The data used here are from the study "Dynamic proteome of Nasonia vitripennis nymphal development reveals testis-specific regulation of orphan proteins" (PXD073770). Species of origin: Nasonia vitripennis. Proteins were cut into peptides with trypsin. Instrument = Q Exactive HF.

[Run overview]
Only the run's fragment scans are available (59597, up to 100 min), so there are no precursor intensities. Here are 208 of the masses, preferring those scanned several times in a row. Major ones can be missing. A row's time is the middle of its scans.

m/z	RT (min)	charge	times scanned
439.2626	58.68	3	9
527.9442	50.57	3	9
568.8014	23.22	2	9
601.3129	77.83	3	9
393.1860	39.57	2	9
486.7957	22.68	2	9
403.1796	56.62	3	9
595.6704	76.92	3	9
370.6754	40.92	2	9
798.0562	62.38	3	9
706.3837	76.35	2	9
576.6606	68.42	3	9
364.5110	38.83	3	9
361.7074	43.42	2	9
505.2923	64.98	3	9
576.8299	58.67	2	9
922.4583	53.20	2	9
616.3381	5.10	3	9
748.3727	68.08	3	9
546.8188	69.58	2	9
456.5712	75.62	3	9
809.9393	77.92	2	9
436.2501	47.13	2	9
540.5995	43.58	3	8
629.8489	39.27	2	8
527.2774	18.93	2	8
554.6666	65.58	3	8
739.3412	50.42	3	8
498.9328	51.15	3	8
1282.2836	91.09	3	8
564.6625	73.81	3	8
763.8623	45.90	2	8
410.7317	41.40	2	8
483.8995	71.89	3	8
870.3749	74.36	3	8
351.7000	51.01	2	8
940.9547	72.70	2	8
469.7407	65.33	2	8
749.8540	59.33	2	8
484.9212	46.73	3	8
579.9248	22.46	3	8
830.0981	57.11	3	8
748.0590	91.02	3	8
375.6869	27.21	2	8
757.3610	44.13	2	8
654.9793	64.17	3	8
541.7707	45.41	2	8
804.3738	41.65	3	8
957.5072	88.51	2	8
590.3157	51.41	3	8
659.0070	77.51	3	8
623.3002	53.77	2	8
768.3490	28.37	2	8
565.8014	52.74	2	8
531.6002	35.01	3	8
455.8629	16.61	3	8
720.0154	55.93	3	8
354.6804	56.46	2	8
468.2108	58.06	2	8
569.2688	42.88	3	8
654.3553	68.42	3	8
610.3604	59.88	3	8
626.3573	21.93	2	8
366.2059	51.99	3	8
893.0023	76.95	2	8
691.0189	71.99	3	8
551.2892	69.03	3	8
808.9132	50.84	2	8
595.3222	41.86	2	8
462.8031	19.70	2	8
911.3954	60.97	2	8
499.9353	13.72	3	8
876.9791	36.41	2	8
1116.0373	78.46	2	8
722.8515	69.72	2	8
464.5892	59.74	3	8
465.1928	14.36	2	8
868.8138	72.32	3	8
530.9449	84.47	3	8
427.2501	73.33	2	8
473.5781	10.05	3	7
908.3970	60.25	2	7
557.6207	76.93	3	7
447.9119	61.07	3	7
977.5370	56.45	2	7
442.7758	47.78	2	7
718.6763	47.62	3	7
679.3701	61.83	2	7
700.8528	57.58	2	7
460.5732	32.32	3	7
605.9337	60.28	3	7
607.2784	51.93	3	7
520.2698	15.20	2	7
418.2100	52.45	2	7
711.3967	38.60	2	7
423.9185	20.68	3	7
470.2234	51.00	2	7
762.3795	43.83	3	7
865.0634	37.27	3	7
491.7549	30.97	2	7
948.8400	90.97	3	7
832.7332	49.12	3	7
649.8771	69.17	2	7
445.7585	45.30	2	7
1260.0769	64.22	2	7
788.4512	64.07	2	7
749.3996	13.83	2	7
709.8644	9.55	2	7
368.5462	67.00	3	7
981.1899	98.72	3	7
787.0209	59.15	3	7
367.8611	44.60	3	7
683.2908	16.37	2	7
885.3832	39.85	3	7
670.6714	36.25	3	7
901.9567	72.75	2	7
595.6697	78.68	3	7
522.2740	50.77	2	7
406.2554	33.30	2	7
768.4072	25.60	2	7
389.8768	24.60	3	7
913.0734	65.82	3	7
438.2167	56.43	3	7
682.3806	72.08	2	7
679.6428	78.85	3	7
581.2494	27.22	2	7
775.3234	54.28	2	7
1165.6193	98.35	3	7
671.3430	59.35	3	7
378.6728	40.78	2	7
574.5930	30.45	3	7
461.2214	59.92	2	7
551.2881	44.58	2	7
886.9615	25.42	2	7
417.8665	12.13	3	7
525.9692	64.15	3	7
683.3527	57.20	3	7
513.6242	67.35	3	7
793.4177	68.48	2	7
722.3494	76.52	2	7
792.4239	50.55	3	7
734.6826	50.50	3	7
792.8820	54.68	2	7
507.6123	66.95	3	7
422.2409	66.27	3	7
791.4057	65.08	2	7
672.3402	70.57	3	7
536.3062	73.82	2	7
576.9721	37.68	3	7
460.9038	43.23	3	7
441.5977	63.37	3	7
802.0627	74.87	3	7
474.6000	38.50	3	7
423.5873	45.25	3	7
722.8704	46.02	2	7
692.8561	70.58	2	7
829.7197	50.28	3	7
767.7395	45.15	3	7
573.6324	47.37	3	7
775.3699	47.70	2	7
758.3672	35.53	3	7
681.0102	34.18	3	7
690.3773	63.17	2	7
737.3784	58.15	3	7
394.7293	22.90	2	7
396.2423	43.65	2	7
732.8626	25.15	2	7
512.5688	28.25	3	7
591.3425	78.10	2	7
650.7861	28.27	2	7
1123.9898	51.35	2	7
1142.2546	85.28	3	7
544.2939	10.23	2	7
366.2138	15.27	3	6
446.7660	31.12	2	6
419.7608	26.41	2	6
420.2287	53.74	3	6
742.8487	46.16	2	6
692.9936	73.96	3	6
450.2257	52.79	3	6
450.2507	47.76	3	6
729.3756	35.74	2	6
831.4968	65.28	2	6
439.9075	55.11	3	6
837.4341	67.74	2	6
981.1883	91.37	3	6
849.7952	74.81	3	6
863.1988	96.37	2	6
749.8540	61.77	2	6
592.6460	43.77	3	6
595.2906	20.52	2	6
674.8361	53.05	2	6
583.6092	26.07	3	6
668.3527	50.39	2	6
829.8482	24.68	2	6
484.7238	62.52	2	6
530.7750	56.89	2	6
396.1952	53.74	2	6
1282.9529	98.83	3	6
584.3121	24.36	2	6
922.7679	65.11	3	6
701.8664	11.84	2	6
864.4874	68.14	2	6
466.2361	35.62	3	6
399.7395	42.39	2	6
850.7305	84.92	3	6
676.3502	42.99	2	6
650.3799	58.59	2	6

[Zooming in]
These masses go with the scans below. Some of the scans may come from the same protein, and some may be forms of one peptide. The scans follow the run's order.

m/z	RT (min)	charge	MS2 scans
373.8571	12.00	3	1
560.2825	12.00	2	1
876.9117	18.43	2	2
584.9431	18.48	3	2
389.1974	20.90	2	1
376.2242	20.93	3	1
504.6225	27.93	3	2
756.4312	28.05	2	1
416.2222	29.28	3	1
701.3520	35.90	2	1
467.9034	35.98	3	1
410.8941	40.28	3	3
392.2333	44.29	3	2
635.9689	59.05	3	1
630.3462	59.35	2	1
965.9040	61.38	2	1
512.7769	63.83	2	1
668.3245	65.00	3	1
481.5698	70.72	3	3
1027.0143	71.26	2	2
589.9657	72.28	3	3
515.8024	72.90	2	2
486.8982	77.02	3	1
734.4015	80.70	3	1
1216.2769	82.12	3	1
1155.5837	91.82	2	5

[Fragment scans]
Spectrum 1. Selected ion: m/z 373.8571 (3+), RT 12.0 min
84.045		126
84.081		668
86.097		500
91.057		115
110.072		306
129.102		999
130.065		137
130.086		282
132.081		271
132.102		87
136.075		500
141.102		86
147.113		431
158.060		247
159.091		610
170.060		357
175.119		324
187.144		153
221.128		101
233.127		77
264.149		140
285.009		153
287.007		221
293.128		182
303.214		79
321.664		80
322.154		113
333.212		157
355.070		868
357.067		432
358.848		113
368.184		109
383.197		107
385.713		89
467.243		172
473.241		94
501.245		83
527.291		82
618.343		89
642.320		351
Peaks accounted for: y(1) +K 147.113; y(3) +SV 333.212; y(5) +GH 527.291; y(5)^2+ 264.149; y(6) +D 642.320; y(6)^2+ 321.664; y(7)^2+ +K 385.713; y(8)^2+ +Y 467.243; y(1)-H2O 129.102; y(1)-NH3 130.086; a(2) 322.154; prec-NH3^3+ 368.184; K-NH3 immonium 84.081; H immonium 110.072; Y immonium 136.075; W immonium 159.091
Putative peptide: WYKDGHSVK
Match confidence: 0.99
Protein: W2 domain-containing protein (100115368, A0A7M7LUF7)

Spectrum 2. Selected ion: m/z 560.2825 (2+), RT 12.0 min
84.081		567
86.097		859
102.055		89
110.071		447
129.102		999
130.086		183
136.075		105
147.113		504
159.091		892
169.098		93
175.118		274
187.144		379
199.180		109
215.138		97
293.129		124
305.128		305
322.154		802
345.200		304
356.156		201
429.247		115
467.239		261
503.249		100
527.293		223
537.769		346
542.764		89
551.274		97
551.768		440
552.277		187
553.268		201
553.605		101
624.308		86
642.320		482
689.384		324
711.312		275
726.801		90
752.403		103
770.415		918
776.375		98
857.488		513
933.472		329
Same neutral mass as scan 1, in a different charge state and at about the same time. Shared peaks include scan 1's y(1), y(5), y(6) and y(8)^2+.
Peaks accounted for: y(1) +K 147.113; y(5) 527.293; y(6) +D 642.320; y(7) +K 770.415; y(8) +Y 933.472; y(8)^2+ 467.239; y(1)-H2O 129.102; y(1)-NH3 130.086; y(6)-H2O 624.308; y(7)-H2O 752.403; a(2) 322.154; prec-H2O^2+ 551.274; prec-NH3^2+ 551.768; K-NH3 immonium 84.081; H immonium 110.071; Y immonium 136.075; W immonium 159.091
Putative peptide: WYKDGHSVK
Match confidence: 0.99
Protein: W2 domain-containing protein (100115368, A0A7M7LUF7)

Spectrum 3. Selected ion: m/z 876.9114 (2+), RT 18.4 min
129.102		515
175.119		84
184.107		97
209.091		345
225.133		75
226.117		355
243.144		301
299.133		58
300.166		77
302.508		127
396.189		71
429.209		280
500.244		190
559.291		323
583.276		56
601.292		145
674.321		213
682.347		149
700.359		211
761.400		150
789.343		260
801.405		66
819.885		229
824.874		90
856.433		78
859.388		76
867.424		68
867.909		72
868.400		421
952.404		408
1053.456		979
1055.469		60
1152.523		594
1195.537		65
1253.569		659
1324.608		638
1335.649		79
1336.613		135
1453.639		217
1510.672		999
Peaks accounted for: y(1) +R 175.119; y(5) 559.291; y(6) +D 674.321; y(7) +D 789.343; y(8) +Y 952.404; y(9) +T 1053.456; y(10) +V 1152.523; y(11) +T 1253.569; y(12) +A 1324.608; y(13) +E 1453.639; y(14) +G 1510.672; y(15)^2+ +K 819.885; b(2) +NK 243.144; b(3) +G 300.166; b(4) +E 429.209; b(5) +A 500.244; b(6) +T 601.292; b(7) +V 700.359; b(8) +T 801.405; b(2)-H2O 225.133; b(2)-NH3 226.117; b(6)-H2O 583.276; b(7)-H2O 682.347; prec-H2O^2+ 867.909; prec-NH3^2+ 868.400
Putative peptide: NKGEATVTYDDQNAAR
Match confidence: 0.99
Protein: RNA-binding protein cabeza (A0A7M7GBD5)

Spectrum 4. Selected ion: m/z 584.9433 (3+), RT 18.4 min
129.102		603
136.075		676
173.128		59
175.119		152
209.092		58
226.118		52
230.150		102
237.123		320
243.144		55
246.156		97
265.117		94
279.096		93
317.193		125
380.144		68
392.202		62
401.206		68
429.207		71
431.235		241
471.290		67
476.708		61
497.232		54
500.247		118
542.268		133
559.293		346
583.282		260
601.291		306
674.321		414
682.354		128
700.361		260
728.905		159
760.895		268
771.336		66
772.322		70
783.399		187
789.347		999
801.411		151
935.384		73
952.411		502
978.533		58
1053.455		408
The same neutral mass as scan 3, in a different charge state and at about the same time. Recurring here: scan 3's b(7), b(8), y(1), y(5), y(6), y(7), y(8) and y(9).
Peaks accounted for: y(1) +R 175.119; y(2) +A 246.156; y(3) +A 317.193; y(4) +N 431.235; y(5) +Q 559.293; y(6) +D 674.321; y(7) +D 789.347; y(8) +Y 952.411; y(8)^2+ 476.708; y(9) +T 1053.455; b(2) +NK 243.144; b(4) +GE 429.207; b(5) +A 500.247; b(6) +T 601.291; b(7) +V 700.361; b(8) +T 801.411; b(8)^2+ 401.206; y(5)-NH3 542.268; y(7)-H2O 771.336; y(7)-NH3 772.322; y(8)-NH3 935.384; b(2)-NH3 226.118; b(6)-H2O 583.282; b(7)-H2O 682.354; b(8)-H2O 783.399; b(8)-H2O^2+ 392.202; int. TY-CO 237.123; int. TY 265.117; int. YD 279.096; int. TYD 380.144; Y immonium 136.075
Putative peptide: NKGEATVTYDDQNAAR
Match confidence: 0.98
Protein: RNA-binding protein cabeza (A0A7M7GBD5)

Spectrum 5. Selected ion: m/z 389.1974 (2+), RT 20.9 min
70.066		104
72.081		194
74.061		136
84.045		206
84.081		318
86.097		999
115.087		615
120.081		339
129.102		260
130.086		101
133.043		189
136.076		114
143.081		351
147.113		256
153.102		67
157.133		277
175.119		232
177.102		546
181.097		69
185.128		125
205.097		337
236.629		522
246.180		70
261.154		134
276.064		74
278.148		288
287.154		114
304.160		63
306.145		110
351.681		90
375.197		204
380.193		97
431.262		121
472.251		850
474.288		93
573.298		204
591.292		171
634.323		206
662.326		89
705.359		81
Peaks accounted for: y(1) +R 175.119; y(2) +E 304.160; y(3) +A 375.197; y(4) +P 472.251; y(4)^2+ 236.629; y(5) +T 573.298; y(5)^2+ 287.154; b(2) +GF 205.097; b(3) +T 306.145; y(6)-H2O^2+ 351.681; a(2) 177.102; a(3) 278.148; prec-H2O^2+ 380.193; P immonium 70.066; T immonium 74.061; E-H2O immonium 84.045; F immonium 120.081
Putative peptide: GFTPAER
Match confidence: 0.99
Protein: W2 domain-containing protein (100115368, A0A7M7LUF7)
Probable second peptide in the scan: LAC(+57.02)GLGGK, 2+, precursor 388.21. Ions: y(1) 147.113; b(2) 185.128; y(3) 261.154; y(5) 431.262; y(6) 591.292; y(7) 662.326

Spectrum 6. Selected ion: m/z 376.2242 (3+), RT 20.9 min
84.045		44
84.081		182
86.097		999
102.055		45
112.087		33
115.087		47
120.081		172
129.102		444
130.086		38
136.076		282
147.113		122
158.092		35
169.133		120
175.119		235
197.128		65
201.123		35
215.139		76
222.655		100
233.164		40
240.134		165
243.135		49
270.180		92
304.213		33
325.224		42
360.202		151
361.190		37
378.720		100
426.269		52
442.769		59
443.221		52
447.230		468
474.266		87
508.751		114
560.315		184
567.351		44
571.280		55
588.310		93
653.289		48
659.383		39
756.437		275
Peaks accounted for: y(1) +R 175.119; y(3) +GQ 360.202; y(4) +S 447.230; y(5) +L 560.315; y(6) +V 659.383; y(7) +P 756.437; y(7)^2+ 378.720; y(8)^2+ +K 442.769; b(2) +IE 243.135; b(5) +KPV 567.351; y(1)-NH3 158.092; a(2) 215.139; int. PV-CO 169.133; int. PV 197.128; int. LS 201.123; int. KPV 325.224; E-H2O immonium 84.045; K-NH3 immonium 84.081; L/I immonium 86.097; E immonium 102.055; R-NH3 immonium 112.087
Putative peptide: IEKPVLSGQR
Match confidence: 0.99
Protein: W2 domain-containing protein (100115368, A0A7M7LUF7)

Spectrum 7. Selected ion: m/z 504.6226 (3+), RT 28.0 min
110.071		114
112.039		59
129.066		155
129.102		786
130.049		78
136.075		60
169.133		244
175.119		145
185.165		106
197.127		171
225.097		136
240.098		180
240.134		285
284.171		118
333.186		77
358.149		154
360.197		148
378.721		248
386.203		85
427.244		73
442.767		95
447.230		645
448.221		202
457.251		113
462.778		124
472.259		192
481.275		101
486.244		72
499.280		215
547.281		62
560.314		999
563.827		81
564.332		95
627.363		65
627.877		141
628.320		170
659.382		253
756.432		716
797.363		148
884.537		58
Against scan 6, the neutral mass is about 385.20 Da heavier. Recurring here: scan 6's y(1), y(3), y(4), y(5), y(6) and y(8)^2+. Shifted by that mass: scan 6's b(2) to 628.320 (b(5) here).
Peaks accounted for: y(1) +R 175.119; y(3) +GQ 360.197; y(4) +S 447.230; y(5) +L 560.314; y(6) +V 659.382; y(8) +KP 884.537; y(8)^2+ 442.767; y(10)^2+ +IE 563.827; y(11)^2+ +K 627.877; b(1) +(+42.01)-S 130.049; b(3) +QK 386.203; b(4) +I 499.280; b(5) +E 628.320; b(6) +K 756.432; b(6)^2+ 378.721; b(7)^2+ +P 427.244; b(2)-H2O 240.098; b(4)-H2O 481.275; int. PV-CO 169.133; int. PV 197.127; y(10)^2+ isotope 564.332
Putative peptide: (+42.01)-SQKIEKPVLSGQR
Match confidence: 0.99
Protein: W2 domain-containing protein (100115368, A0A7M7LUF7)

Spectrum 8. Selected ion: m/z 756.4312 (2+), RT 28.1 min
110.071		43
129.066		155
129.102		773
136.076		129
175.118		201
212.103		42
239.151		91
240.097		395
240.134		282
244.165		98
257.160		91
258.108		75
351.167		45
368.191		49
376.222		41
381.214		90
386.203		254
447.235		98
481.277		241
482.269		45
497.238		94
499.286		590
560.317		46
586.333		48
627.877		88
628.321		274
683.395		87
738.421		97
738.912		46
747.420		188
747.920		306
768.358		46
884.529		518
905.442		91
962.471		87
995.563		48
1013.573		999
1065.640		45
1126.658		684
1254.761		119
Same neutral mass as scan 7, in a different charge state and at about the same time. Shared peaks include scan 7's b(3), b(4), b(5), y(1), y(4), y(5), y(8) and y(11)^2+.
Peaks accounted for: y(1) +R 175.118; y(4) +SGQ 447.235; y(5) +L 560.317; y(8) +KPV 884.529; y(9) +E 1013.573; y(10) +I 1126.658; y(11) +K 1254.761; y(11)^2+ 627.877; b(2) +(+42.01)-SQ 258.108; b(3) +K 386.203; b(4) +I 499.286; b(5) +E 628.321; b(9) 1065.640; y(9)-H2O 995.563; y(12)-NH3^2+ 683.395; b(2)-H2O 240.097; b(3)-H2O 368.191; b(4)-H2O 481.277; b(6)-H2O 738.421; prec-H2O^2+ 747.420; prec-NH3^2+ 747.920; int. QK 257.160
Putative peptide: (+42.01)-SQKIEKPVLSGQR
Match confidence: 0.99
Protein: W2 domain-containing protein (100115368, A0A7M7LUF7)

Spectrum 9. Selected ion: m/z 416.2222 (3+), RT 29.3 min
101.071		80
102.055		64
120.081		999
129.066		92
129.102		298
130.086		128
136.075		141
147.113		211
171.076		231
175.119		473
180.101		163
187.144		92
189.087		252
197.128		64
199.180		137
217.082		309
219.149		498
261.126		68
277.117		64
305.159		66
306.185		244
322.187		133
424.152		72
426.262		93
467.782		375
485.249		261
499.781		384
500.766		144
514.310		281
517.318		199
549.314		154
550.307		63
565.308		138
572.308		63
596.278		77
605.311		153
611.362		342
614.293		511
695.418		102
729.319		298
Peaks accounted for: y(1) +R 175.119; y(4) +PNK 514.310; y(5) +P 611.362; y(5)^2+ 306.185; b(2) +LM(+15.99) 261.126; b(2)-CH4SO 197.128; b(5)-CH4SO 572.308; int. M(+15.99)EF 424.152; E immonium 102.055; F immonium 120.081
Putative peptide: LM(+15.99)EFVPPNKR
Match confidence: 0.85
Protein: W2 domain-containing protein (100115368, A0A7M7LUF7)

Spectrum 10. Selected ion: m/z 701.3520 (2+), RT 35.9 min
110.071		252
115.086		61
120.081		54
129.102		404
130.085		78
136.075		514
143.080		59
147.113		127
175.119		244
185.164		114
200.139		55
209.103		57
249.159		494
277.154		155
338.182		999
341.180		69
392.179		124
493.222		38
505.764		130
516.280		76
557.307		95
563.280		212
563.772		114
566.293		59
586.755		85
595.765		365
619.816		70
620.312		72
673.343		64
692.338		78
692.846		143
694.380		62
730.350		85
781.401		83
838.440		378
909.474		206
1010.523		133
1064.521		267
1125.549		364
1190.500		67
Peaks accounted for: y(1) +R 175.119; y(2) +Y 338.182; y(4) +LD 566.293; y(5) +K 694.380; y(7) +GS 838.440; y(8) +A 909.474; y(9) +T 1010.523; y(9)^2+ 505.764; y(10) +D 1125.549; y(10)^2+ 563.280; y(11)^2+ +L 619.816; b(2) +YL 277.154; b(3) +D 392.179; b(4) +T 493.222; b(10) 1064.521; a(2) 249.159; prec-H2O^2+ 692.338; prec-NH3^2+ 692.846; Y immonium 136.075; y(11)^2+ isotope 620.312
Putative peptide: YLDTAGSKLDYR
Match confidence: 0.99
Protein: W2 domain-containing protein (100115368, A0A7M7LUF7)

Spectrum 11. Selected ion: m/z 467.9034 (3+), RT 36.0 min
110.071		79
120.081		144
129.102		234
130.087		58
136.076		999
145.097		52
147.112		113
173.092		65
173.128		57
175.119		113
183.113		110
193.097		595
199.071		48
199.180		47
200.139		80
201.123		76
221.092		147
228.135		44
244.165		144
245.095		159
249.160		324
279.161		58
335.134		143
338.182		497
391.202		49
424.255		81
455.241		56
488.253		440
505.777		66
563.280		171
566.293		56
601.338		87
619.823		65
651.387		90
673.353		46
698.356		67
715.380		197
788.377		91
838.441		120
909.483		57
The same neutral mass as scan 10, in a different charge state and at about the same time. Recurring here: that scan's y(1), y(2), y(4), y(7), y(8), y(10)^2+ and y(11)^2+.
Peaks accounted for: y(1) +R 175.119; y(2) +Y 338.182; y(4) +LD 566.293; y(7) +GSK 838.441; y(8) +A 909.483; y(8)^2+ 455.241; y(10)^2+ +DT 563.280; y(11)^2+ +L 619.823; a(2) 249.160; int. TA-CO 145.097; int. TA 173.092; Y immonium 136.076
Putative peptide: YLDTAGSKLDYR
Match confidence: 0.99
Protein: W2 domain-containing protein (100115368, A0A7M7LUF7)

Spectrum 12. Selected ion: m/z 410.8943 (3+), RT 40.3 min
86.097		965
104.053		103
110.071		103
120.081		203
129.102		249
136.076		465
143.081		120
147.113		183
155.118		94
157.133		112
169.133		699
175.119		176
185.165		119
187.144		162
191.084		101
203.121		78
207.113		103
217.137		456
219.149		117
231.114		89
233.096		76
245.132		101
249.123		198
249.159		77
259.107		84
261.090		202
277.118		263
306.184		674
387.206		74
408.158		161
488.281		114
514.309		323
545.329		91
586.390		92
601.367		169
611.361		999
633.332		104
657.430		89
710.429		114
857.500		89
Against scan 9, the neutral mass is about 15.98 Da lighter. Shared peaks include that scan's y(1), y(4), y(5) and y(5)^2+.
Peaks accounted for: y(1) +R 175.119; y(4) +PNK 514.309; y(5) +P 611.361; y(5)^2+ 306.184; y(6) +V 710.429; y(7) +F 857.500; b(2) +LM 245.132; a(2) 217.137; int. ME-CO 233.096; int. EF-CO 249.123; int. EF-H2O 259.107; int. ME 261.090; int. EF 277.118; int. MEF 408.158; L/I immonium 86.097; M immonium 104.053; F immonium 120.081
Putative peptide: LMEFVPPNKR
Match confidence: 0.99
Protein: W2 domain-containing protein (100115368, A0A7M7LUF7)

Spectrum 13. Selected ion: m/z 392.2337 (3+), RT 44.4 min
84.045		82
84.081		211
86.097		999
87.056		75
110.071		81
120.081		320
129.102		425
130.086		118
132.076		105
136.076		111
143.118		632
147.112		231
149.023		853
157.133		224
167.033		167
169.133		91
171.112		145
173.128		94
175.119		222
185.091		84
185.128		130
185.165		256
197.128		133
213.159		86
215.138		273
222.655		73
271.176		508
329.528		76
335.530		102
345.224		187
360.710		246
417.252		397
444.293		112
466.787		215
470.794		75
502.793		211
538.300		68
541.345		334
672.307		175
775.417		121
Peaks accounted for: y(1) +K 147.112; y(9)^2+ 502.793; y(9)^3+ 335.530; b(2) +GL 171.112; y(1)-H2O 129.102; y(1)-NH3 130.086; y(9)-CH4SO^2+ 470.794; a(2) 143.118; K-NH3 immonium 84.081; L/I immonium 86.097
Putative peptide: GLPSLM(+15.99)TALKK
Match confidence: 0.60
Protein: W2 domain-containing protein (100115368, A0A7M7LUF7), if the peptide is right

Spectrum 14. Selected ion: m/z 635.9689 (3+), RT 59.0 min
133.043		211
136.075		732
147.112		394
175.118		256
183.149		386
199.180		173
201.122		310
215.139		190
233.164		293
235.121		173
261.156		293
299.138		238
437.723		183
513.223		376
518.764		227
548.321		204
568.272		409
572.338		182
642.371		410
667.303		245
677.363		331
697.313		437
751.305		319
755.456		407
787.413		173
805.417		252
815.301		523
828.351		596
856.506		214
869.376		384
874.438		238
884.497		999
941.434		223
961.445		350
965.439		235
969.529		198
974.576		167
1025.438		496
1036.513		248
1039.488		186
Peaks accounted for: y(1) +K 147.112; y(2) +N 261.156; y(5) +GSY 568.272; y(6) +E 697.313; y(7) +M 828.351; y(8) +L 941.434; b(2) +HP 235.121; b(5) +LSL 548.321; b(6) +E 677.363; b(7) +Q 805.417; b(8) +C(+57.02) 965.439; b(7)-H2O 787.413; C(cam) immonium 133.043; Y immonium 136.075
Putative peptide: HPLSLEQC(+57.02)LMEGSYNK
Match confidence: 0.99
Protein: 26S proteasome non-ATPase regulatory subunit 8 (A0A7M7LMI2)

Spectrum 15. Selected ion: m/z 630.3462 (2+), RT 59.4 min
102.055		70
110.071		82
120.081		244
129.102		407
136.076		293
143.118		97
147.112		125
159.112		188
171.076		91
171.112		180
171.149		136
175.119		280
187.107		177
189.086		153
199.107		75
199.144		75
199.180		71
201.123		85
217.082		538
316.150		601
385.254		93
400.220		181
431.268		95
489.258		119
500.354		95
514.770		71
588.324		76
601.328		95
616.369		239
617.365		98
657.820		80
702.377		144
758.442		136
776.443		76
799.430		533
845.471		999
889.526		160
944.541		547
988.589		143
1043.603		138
Peaks accounted for: y(1) +R 175.119; y(4) +VIL 500.354; y(6) +EE 758.442; y(7) +S 845.471; y(8) +V 944.541; y(9) +V 1043.603; b(2) +TD 217.082; b(3) +V 316.150; a(2) 189.086; int. VS-CO 159.112; int. VV-CO 171.149; int. VS 187.107; int. VV 199.144; E immonium 102.055
Putative peptide: TDVVSEEVILR
Match confidence: 0.99
Protein: W2 domain-containing protein (100115368, A0A7M7LUF7)

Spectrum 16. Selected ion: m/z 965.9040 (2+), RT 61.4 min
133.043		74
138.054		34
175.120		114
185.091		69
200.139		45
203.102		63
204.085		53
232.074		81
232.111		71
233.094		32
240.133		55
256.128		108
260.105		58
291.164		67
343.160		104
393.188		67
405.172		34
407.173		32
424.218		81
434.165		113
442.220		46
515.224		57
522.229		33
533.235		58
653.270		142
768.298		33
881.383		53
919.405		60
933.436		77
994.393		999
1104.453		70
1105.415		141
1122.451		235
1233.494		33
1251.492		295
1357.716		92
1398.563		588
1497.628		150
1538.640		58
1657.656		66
Peaks accounted for: y(1) +R 175.120; y(3) +SM 393.188; y(4) +E 522.229; y(5) +M 653.270; y(6) +D 768.298; y(8) +PE 994.393; y(9) +Q 1122.451; y(10) +E 1251.492; y(11) +F 1398.563; y(12) +V 1497.628; y(13) +C(+57.02) 1657.656; b(2) +TT 203.102; b(4) +AC(+57.02) 434.165; b(5) +V 533.235; y(9)-NH3 1105.415; b(2)-H2O 185.091; b(3)-H2O 256.128; b(5)-H2O 515.224; int. AC(+57.02) 232.074; int. C(+57.02)V-CO 232.111; int. C(+57.02)V 260.105; int. FEQ 405.172; int. C(+57.02)VF 407.173; C(cam) immonium 133.043
Putative peptide: TTAC(+57.02)VFEQPEDMESMR
Match confidence: 0.99
Protein: W2 domain-containing protein (100115368, A0A7M7LUF7)

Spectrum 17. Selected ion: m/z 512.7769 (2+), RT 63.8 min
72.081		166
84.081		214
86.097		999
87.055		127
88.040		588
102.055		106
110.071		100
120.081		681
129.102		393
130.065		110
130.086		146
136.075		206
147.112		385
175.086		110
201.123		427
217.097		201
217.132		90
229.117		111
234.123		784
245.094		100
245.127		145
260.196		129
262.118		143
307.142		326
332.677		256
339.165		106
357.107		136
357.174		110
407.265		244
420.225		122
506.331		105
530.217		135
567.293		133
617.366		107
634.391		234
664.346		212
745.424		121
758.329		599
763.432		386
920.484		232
Peaks accounted for: y(1) +K 147.112; y(2) +L 260.196; y(3) +F 407.265; y(4) +V 506.331; y(5) +Q 634.391; y(6) +E 763.432; b(2) +NF 262.118; y(1)-H2O 129.102; y(1)-NH3 130.086; y(5)-NH3 617.366; y(6)-H2O 745.424; b(2)-NH3 245.094; a(1) 87.055; a(2) 234.123; int. EQV-H2O 339.165; int. EQV 357.174; V immonium 72.081; K-NH3 immonium 84.081; L/I immonium 86.097; E immonium 102.055; F immonium 120.081
Putative peptide: NFEQVFLK
Match confidence: 0.99
Protein: W2 domain-containing protein (100115368, A0A7M7LUF7)
Probable second peptide in the scan: DIEREDIPFIC(+57.02)K, 3+, precursor 512.26. Ions: b(2) 229.117; y(2) 307.142; y(3) 420.225; y(4) 567.293; y(5) 664.346; b(6) 758.329

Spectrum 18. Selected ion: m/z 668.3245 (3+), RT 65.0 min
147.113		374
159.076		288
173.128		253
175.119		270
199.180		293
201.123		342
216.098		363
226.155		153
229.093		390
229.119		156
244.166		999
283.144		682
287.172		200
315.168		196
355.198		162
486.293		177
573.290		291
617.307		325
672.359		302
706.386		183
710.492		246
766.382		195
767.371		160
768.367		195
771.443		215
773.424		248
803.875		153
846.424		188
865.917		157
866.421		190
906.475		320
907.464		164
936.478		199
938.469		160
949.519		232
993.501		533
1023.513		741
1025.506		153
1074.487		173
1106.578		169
Peaks accounted for: y(1) +K 147.113; y(6) 706.386; y(14)^2+ 865.917; b(2) +SA 159.076; a(3) 244.166; y(14)^2+ isotope 866.421
Putative peptide: SAIDWFDGKEFKGC(+57.02)TIK with an M+1 precursor
Match confidence: 0.45
Protein: RNA-binding protein cabeza (A0A7M7GBD5), if the peptide is right

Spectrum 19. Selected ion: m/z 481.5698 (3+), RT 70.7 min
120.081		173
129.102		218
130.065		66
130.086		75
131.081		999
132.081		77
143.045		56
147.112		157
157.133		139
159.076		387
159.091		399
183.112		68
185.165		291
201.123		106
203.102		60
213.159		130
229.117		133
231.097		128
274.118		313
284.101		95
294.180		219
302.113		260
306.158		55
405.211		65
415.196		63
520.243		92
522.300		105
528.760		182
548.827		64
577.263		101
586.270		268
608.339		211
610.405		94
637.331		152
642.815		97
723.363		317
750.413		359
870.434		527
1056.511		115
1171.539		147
Peaks accounted for: y(1) +K 147.112; y(2) +F 294.180; y(5) +GKE 608.339; y(6) +D 723.363; y(7) +F 870.434; y(8) +W 1056.511; y(8)^2+ 528.760; y(9) +D 1171.539; y(9)^2+ 586.270; y(10)^2+ +I 642.815; b(2) +SA 159.076; y(1)-H2O 129.102; y(1)-NH3 130.086; y(3)-H2O 405.211; y(8)-NH3^2+ 520.243; y(9)-H2O^2+ 577.263; a(2) 131.081; int. ID-CO 201.123; int. ID 229.117; int. DW-CO 274.118; int. DW 302.113; int. IDW 415.196; F immonium 120.081; W immonium 159.091
Putative peptide: SAIDWFDGKEFK
Match confidence: 0.99
Protein: RNA-binding protein cabeza (A0A7M7GBD5)

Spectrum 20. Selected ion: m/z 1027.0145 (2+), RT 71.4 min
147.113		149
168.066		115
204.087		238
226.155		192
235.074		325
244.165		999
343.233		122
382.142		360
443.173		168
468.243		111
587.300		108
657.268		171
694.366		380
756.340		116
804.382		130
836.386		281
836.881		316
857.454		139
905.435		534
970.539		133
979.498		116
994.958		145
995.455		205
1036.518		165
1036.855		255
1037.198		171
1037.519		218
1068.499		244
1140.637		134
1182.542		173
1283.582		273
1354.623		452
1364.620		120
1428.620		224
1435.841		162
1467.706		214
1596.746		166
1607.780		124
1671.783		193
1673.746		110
Peaks accounted for: no ion series assigned
Putative peptide: no reliable match

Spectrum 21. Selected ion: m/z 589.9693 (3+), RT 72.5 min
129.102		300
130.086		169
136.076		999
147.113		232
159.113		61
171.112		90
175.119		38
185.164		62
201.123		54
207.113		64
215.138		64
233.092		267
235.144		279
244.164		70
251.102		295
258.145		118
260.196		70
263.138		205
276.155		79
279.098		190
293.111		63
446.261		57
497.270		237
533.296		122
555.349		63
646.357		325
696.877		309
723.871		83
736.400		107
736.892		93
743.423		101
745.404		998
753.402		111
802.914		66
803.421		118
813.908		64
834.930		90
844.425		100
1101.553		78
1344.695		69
Peaks accounted for: y(1) +K 147.113; y(2) +E 276.155; y(4) +GL 446.261; y(5) +S 533.296; y(12)^2+ 646.357; y(13)^2+ +T 696.877; y(14)^2+ +P 745.404; y(14)^3+ 497.270; y(15)^2+ +D 802.914; b(2) +YD 279.098; y(1)-H2O 129.102; y(1)-NH3 130.086; y(2)-H2O 258.145; y(14)-H2O^2+ 736.400; y(14)-NH3^2+ 736.892; a(2) 251.102; int. AV 171.112; int. IS 201.123; Y immonium 136.076; y(15)^2+ isotope 803.421
Putative peptide: YDPTGFRDAVISGLEK
Match confidence: 0.99
Protein: W2 domain-containing protein (100115368, A0A7M7LUF7)

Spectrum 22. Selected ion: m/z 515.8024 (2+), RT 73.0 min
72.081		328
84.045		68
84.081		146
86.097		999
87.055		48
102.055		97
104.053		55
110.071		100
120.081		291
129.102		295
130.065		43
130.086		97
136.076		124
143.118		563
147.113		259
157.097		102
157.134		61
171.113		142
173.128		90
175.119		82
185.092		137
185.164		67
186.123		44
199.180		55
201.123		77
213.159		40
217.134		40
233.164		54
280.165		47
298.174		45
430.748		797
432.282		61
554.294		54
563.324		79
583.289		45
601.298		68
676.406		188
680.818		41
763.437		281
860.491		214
Peaks accounted for: y(1) +K 147.113; y(4) +TAL 432.282; y(5) +M 563.324; y(6) +L 676.406; y(7) +S 763.437; y(8) +P 860.491; y(8)^2+ 430.748; b(2) +GL 171.113; y(1)-H2O 129.102; y(1)-NH3 130.086; a(2) 143.118; int. PS-CO 157.097; int. SL-CO 173.128; int. PS 185.092; int. SL 201.123; int. LPS-H2O 280.165; int. LPS 298.174; int. PSLMTA 601.298; K-NH3 immonium 84.081; L/I immonium 86.097; M immonium 104.053
Putative peptide: GLPSLMTALK
Match confidence: 0.99
Protein: W2 domain-containing protein (100115368, A0A7M7LUF7)

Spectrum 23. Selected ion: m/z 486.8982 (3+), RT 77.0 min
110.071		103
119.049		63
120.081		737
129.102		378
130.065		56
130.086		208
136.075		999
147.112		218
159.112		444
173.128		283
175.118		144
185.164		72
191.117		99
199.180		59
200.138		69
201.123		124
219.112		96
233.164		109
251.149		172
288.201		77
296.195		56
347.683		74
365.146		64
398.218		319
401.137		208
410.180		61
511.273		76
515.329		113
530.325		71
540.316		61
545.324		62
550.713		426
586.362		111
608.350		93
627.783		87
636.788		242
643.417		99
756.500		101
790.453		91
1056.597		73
Peaks accounted for: y(1) +K 147.112; y(5) 545.324; y(11)^2+ 636.788; y(1)-H2O 129.102; y(1)-NH3 130.086; y(11)-H2O^2+ 627.783; a(2) 159.112; F immonium 120.081
Putative peptide: SVFENADLADIVK with a calcium ion in place of two protons (+37.947 Da); the site is not settled
Match confidence: 0.40
Protein: W2 domain-containing protein (100115368, A0A7M7LUF7), if the peptide is right

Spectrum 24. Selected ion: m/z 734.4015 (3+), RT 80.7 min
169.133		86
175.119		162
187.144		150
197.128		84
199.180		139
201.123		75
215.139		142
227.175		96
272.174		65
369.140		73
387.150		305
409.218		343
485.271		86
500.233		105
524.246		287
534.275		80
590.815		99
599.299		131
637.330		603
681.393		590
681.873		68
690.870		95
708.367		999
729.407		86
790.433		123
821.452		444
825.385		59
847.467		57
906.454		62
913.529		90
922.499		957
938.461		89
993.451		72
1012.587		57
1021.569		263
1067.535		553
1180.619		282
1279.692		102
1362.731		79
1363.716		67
Peaks accounted for: y(1) +R 175.119; y(3) +YA 409.218; y(4) +D 524.246; y(5) +I 637.330; y(6) +A 708.367; y(7) +L 821.452; y(8) +T 922.499; y(9) +V 1021.569; b(4) 485.271; b(6) +PV 681.393; b(10) 1067.535; b(10)^2+ 534.275; b(11) +L 1180.619; b(11)^2+ 590.815; b(12) +V 1279.692; b(13)^2+ +T 690.870; b(8)-H2O 847.467; b(13)-H2O 1362.731; b(13)-NH3 1363.716; b(13)-H2O^2+ 681.873; int. PV-CO 169.133; int. TL-CO 187.144; int. PV 197.128; int. VT 201.123; int. TL 215.139; int. PSSD 387.150; int. PSSDL 500.233; int. PSSDLV 599.299
Putative peptide: KVQEPVPSSDLVTLAIDYAR
Match confidence: 0.99
Protein: 26S proteasome non-ATPase regulatory subunit 8 (A0A7M7LMI2)

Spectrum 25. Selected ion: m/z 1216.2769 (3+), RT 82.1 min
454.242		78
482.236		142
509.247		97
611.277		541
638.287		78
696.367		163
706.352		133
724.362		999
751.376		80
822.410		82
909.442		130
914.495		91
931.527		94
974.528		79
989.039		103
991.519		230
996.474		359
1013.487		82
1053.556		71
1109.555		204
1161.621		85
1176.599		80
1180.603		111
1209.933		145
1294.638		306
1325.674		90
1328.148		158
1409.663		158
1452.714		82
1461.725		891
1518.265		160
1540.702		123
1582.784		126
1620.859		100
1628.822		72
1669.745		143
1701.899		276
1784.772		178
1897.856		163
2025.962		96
Peaks accounted for: no ion series assigned
Putative peptide: no confident match

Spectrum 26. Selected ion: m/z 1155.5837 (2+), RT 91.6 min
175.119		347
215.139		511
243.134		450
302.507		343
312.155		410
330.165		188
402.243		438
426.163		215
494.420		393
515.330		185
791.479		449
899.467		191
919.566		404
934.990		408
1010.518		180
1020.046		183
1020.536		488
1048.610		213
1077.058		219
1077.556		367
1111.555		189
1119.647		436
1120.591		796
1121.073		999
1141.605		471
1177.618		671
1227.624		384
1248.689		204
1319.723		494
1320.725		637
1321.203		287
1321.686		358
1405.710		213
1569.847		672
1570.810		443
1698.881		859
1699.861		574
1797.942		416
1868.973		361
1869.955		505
Peaks accounted for: no ion series assigned
Putative peptide: unknown

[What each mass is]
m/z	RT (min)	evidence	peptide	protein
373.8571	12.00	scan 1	WYKDGHSVK	W2 domain-containing protein (A0A7M7LUF7)
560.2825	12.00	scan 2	WYKDGHSVK	W2 domain-containing protein (A0A7M7LUF7)
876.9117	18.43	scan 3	NKGEATVTYDDQNAAR	RNA-binding protein cabeza (A0A7M7GBD5)
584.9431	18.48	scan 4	NKGEATVTYDDQNAAR	RNA-binding protein cabeza (A0A7M7GBD5)
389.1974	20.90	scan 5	GFTPAER	W2 domain-containing protein (A0A7M7LUF7)
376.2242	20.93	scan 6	IEKPVLSGQR	W2 domain-containing protein (A0A7M7LUF7)
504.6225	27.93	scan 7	(+42.01)-SQKIEKPVLSGQR	W2 domain-containing protein (A0A7M7LUF7)
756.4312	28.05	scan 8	(+42.01)-SQKIEKPVLSGQR	W2 domain-containing protein (A0A7M7LUF7)
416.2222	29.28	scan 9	LM(+15.99)EFVPPNKR	W2 domain-containing protein (A0A7M7LUF7)
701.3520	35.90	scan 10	YLDTAGSKLDYR	W2 domain-containing protein (A0A7M7LUF7)
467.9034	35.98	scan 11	YLDTAGSKLDYR	W2 domain-containing protein (A0A7M7LUF7)
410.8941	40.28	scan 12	LMEFVPPNKR	W2 domain-containing protein (A0A7M7LUF7)
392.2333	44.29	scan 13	GLPSLM(+15.99)TALKK (uncertain)	W2 domain-containing protein (A0A7M7LUF7), if the peptide is right
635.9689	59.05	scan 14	HPLSLEQC(+57.02)LMEGSYNK	26S proteasome non-ATPase regulatory subunit 8 (A0A7M7LMI2)
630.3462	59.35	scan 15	TDVVSEEVILR	W2 domain-containing protein (A0A7M7LUF7)
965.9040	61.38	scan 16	TTAC(+57.02)VFEQPEDMESMR	W2 domain-containing protein (A0A7M7LUF7)
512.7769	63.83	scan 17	NFEQVFLK	W2 domain-containing protein (A0A7M7LUF7)
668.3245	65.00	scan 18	SAIDWFDGKEFKGC(+57.02)TIK with an M+1 precursor (only a guess)	RNA-binding protein cabeza (A0A7M7GBD5), if the peptide is right
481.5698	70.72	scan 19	SAIDWFDGKEFK	RNA-binding protein cabeza (A0A7M7GBD5)
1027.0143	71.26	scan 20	unknown	-
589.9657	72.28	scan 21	YDPTGFRDAVISGLEK	W2 domain-containing protein (A0A7M7LUF7)
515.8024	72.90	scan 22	GLPSLMTALK	W2 domain-containing protein (A0A7M7LUF7)
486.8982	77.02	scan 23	SVFENADLADIVK, carrying a calcium ion in place of two protons (+37.947 Da) at an undetermined site (only a guess)	W2 domain-containing protein (A0A7M7LUF7), if the peptide is right
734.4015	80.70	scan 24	KVQEPVPSSDLVTLAIDYAR	26S proteasome non-ATPase regulatory subunit 8 (A0A7M7LMI2)
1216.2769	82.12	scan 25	unknown	-
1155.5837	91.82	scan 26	unknown	-

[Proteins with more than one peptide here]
- Scans 1, 2, 5, 6, 7, 8, 9, 10, 11, 12, 15, 16, 17, 21 and 22: 11 peptides of W2 domain-containing protein (100115368, A0A7M7LUF7). These scans cover residues 2-14, 26-41, 52-63, 95-118, 143-149, 200-209, 217-226 and 371-390 of its 420 residues. Scans 13 and 23 may belong here too.
- Scans 3, 4 and 19: 2 peptides of RNA-binding protein cabeza (A0A7M7GBD5). These scans cover residues 240-267 of its 481 residues. Scan 18 may belong here too.
- Scans 14 and 24: 2 peptides of 26S proteasome non-ATPase regulatory subunit 8 (A0A7M7LMI2). These scans cover residues 148-163 and 245-264 of its 270 residues.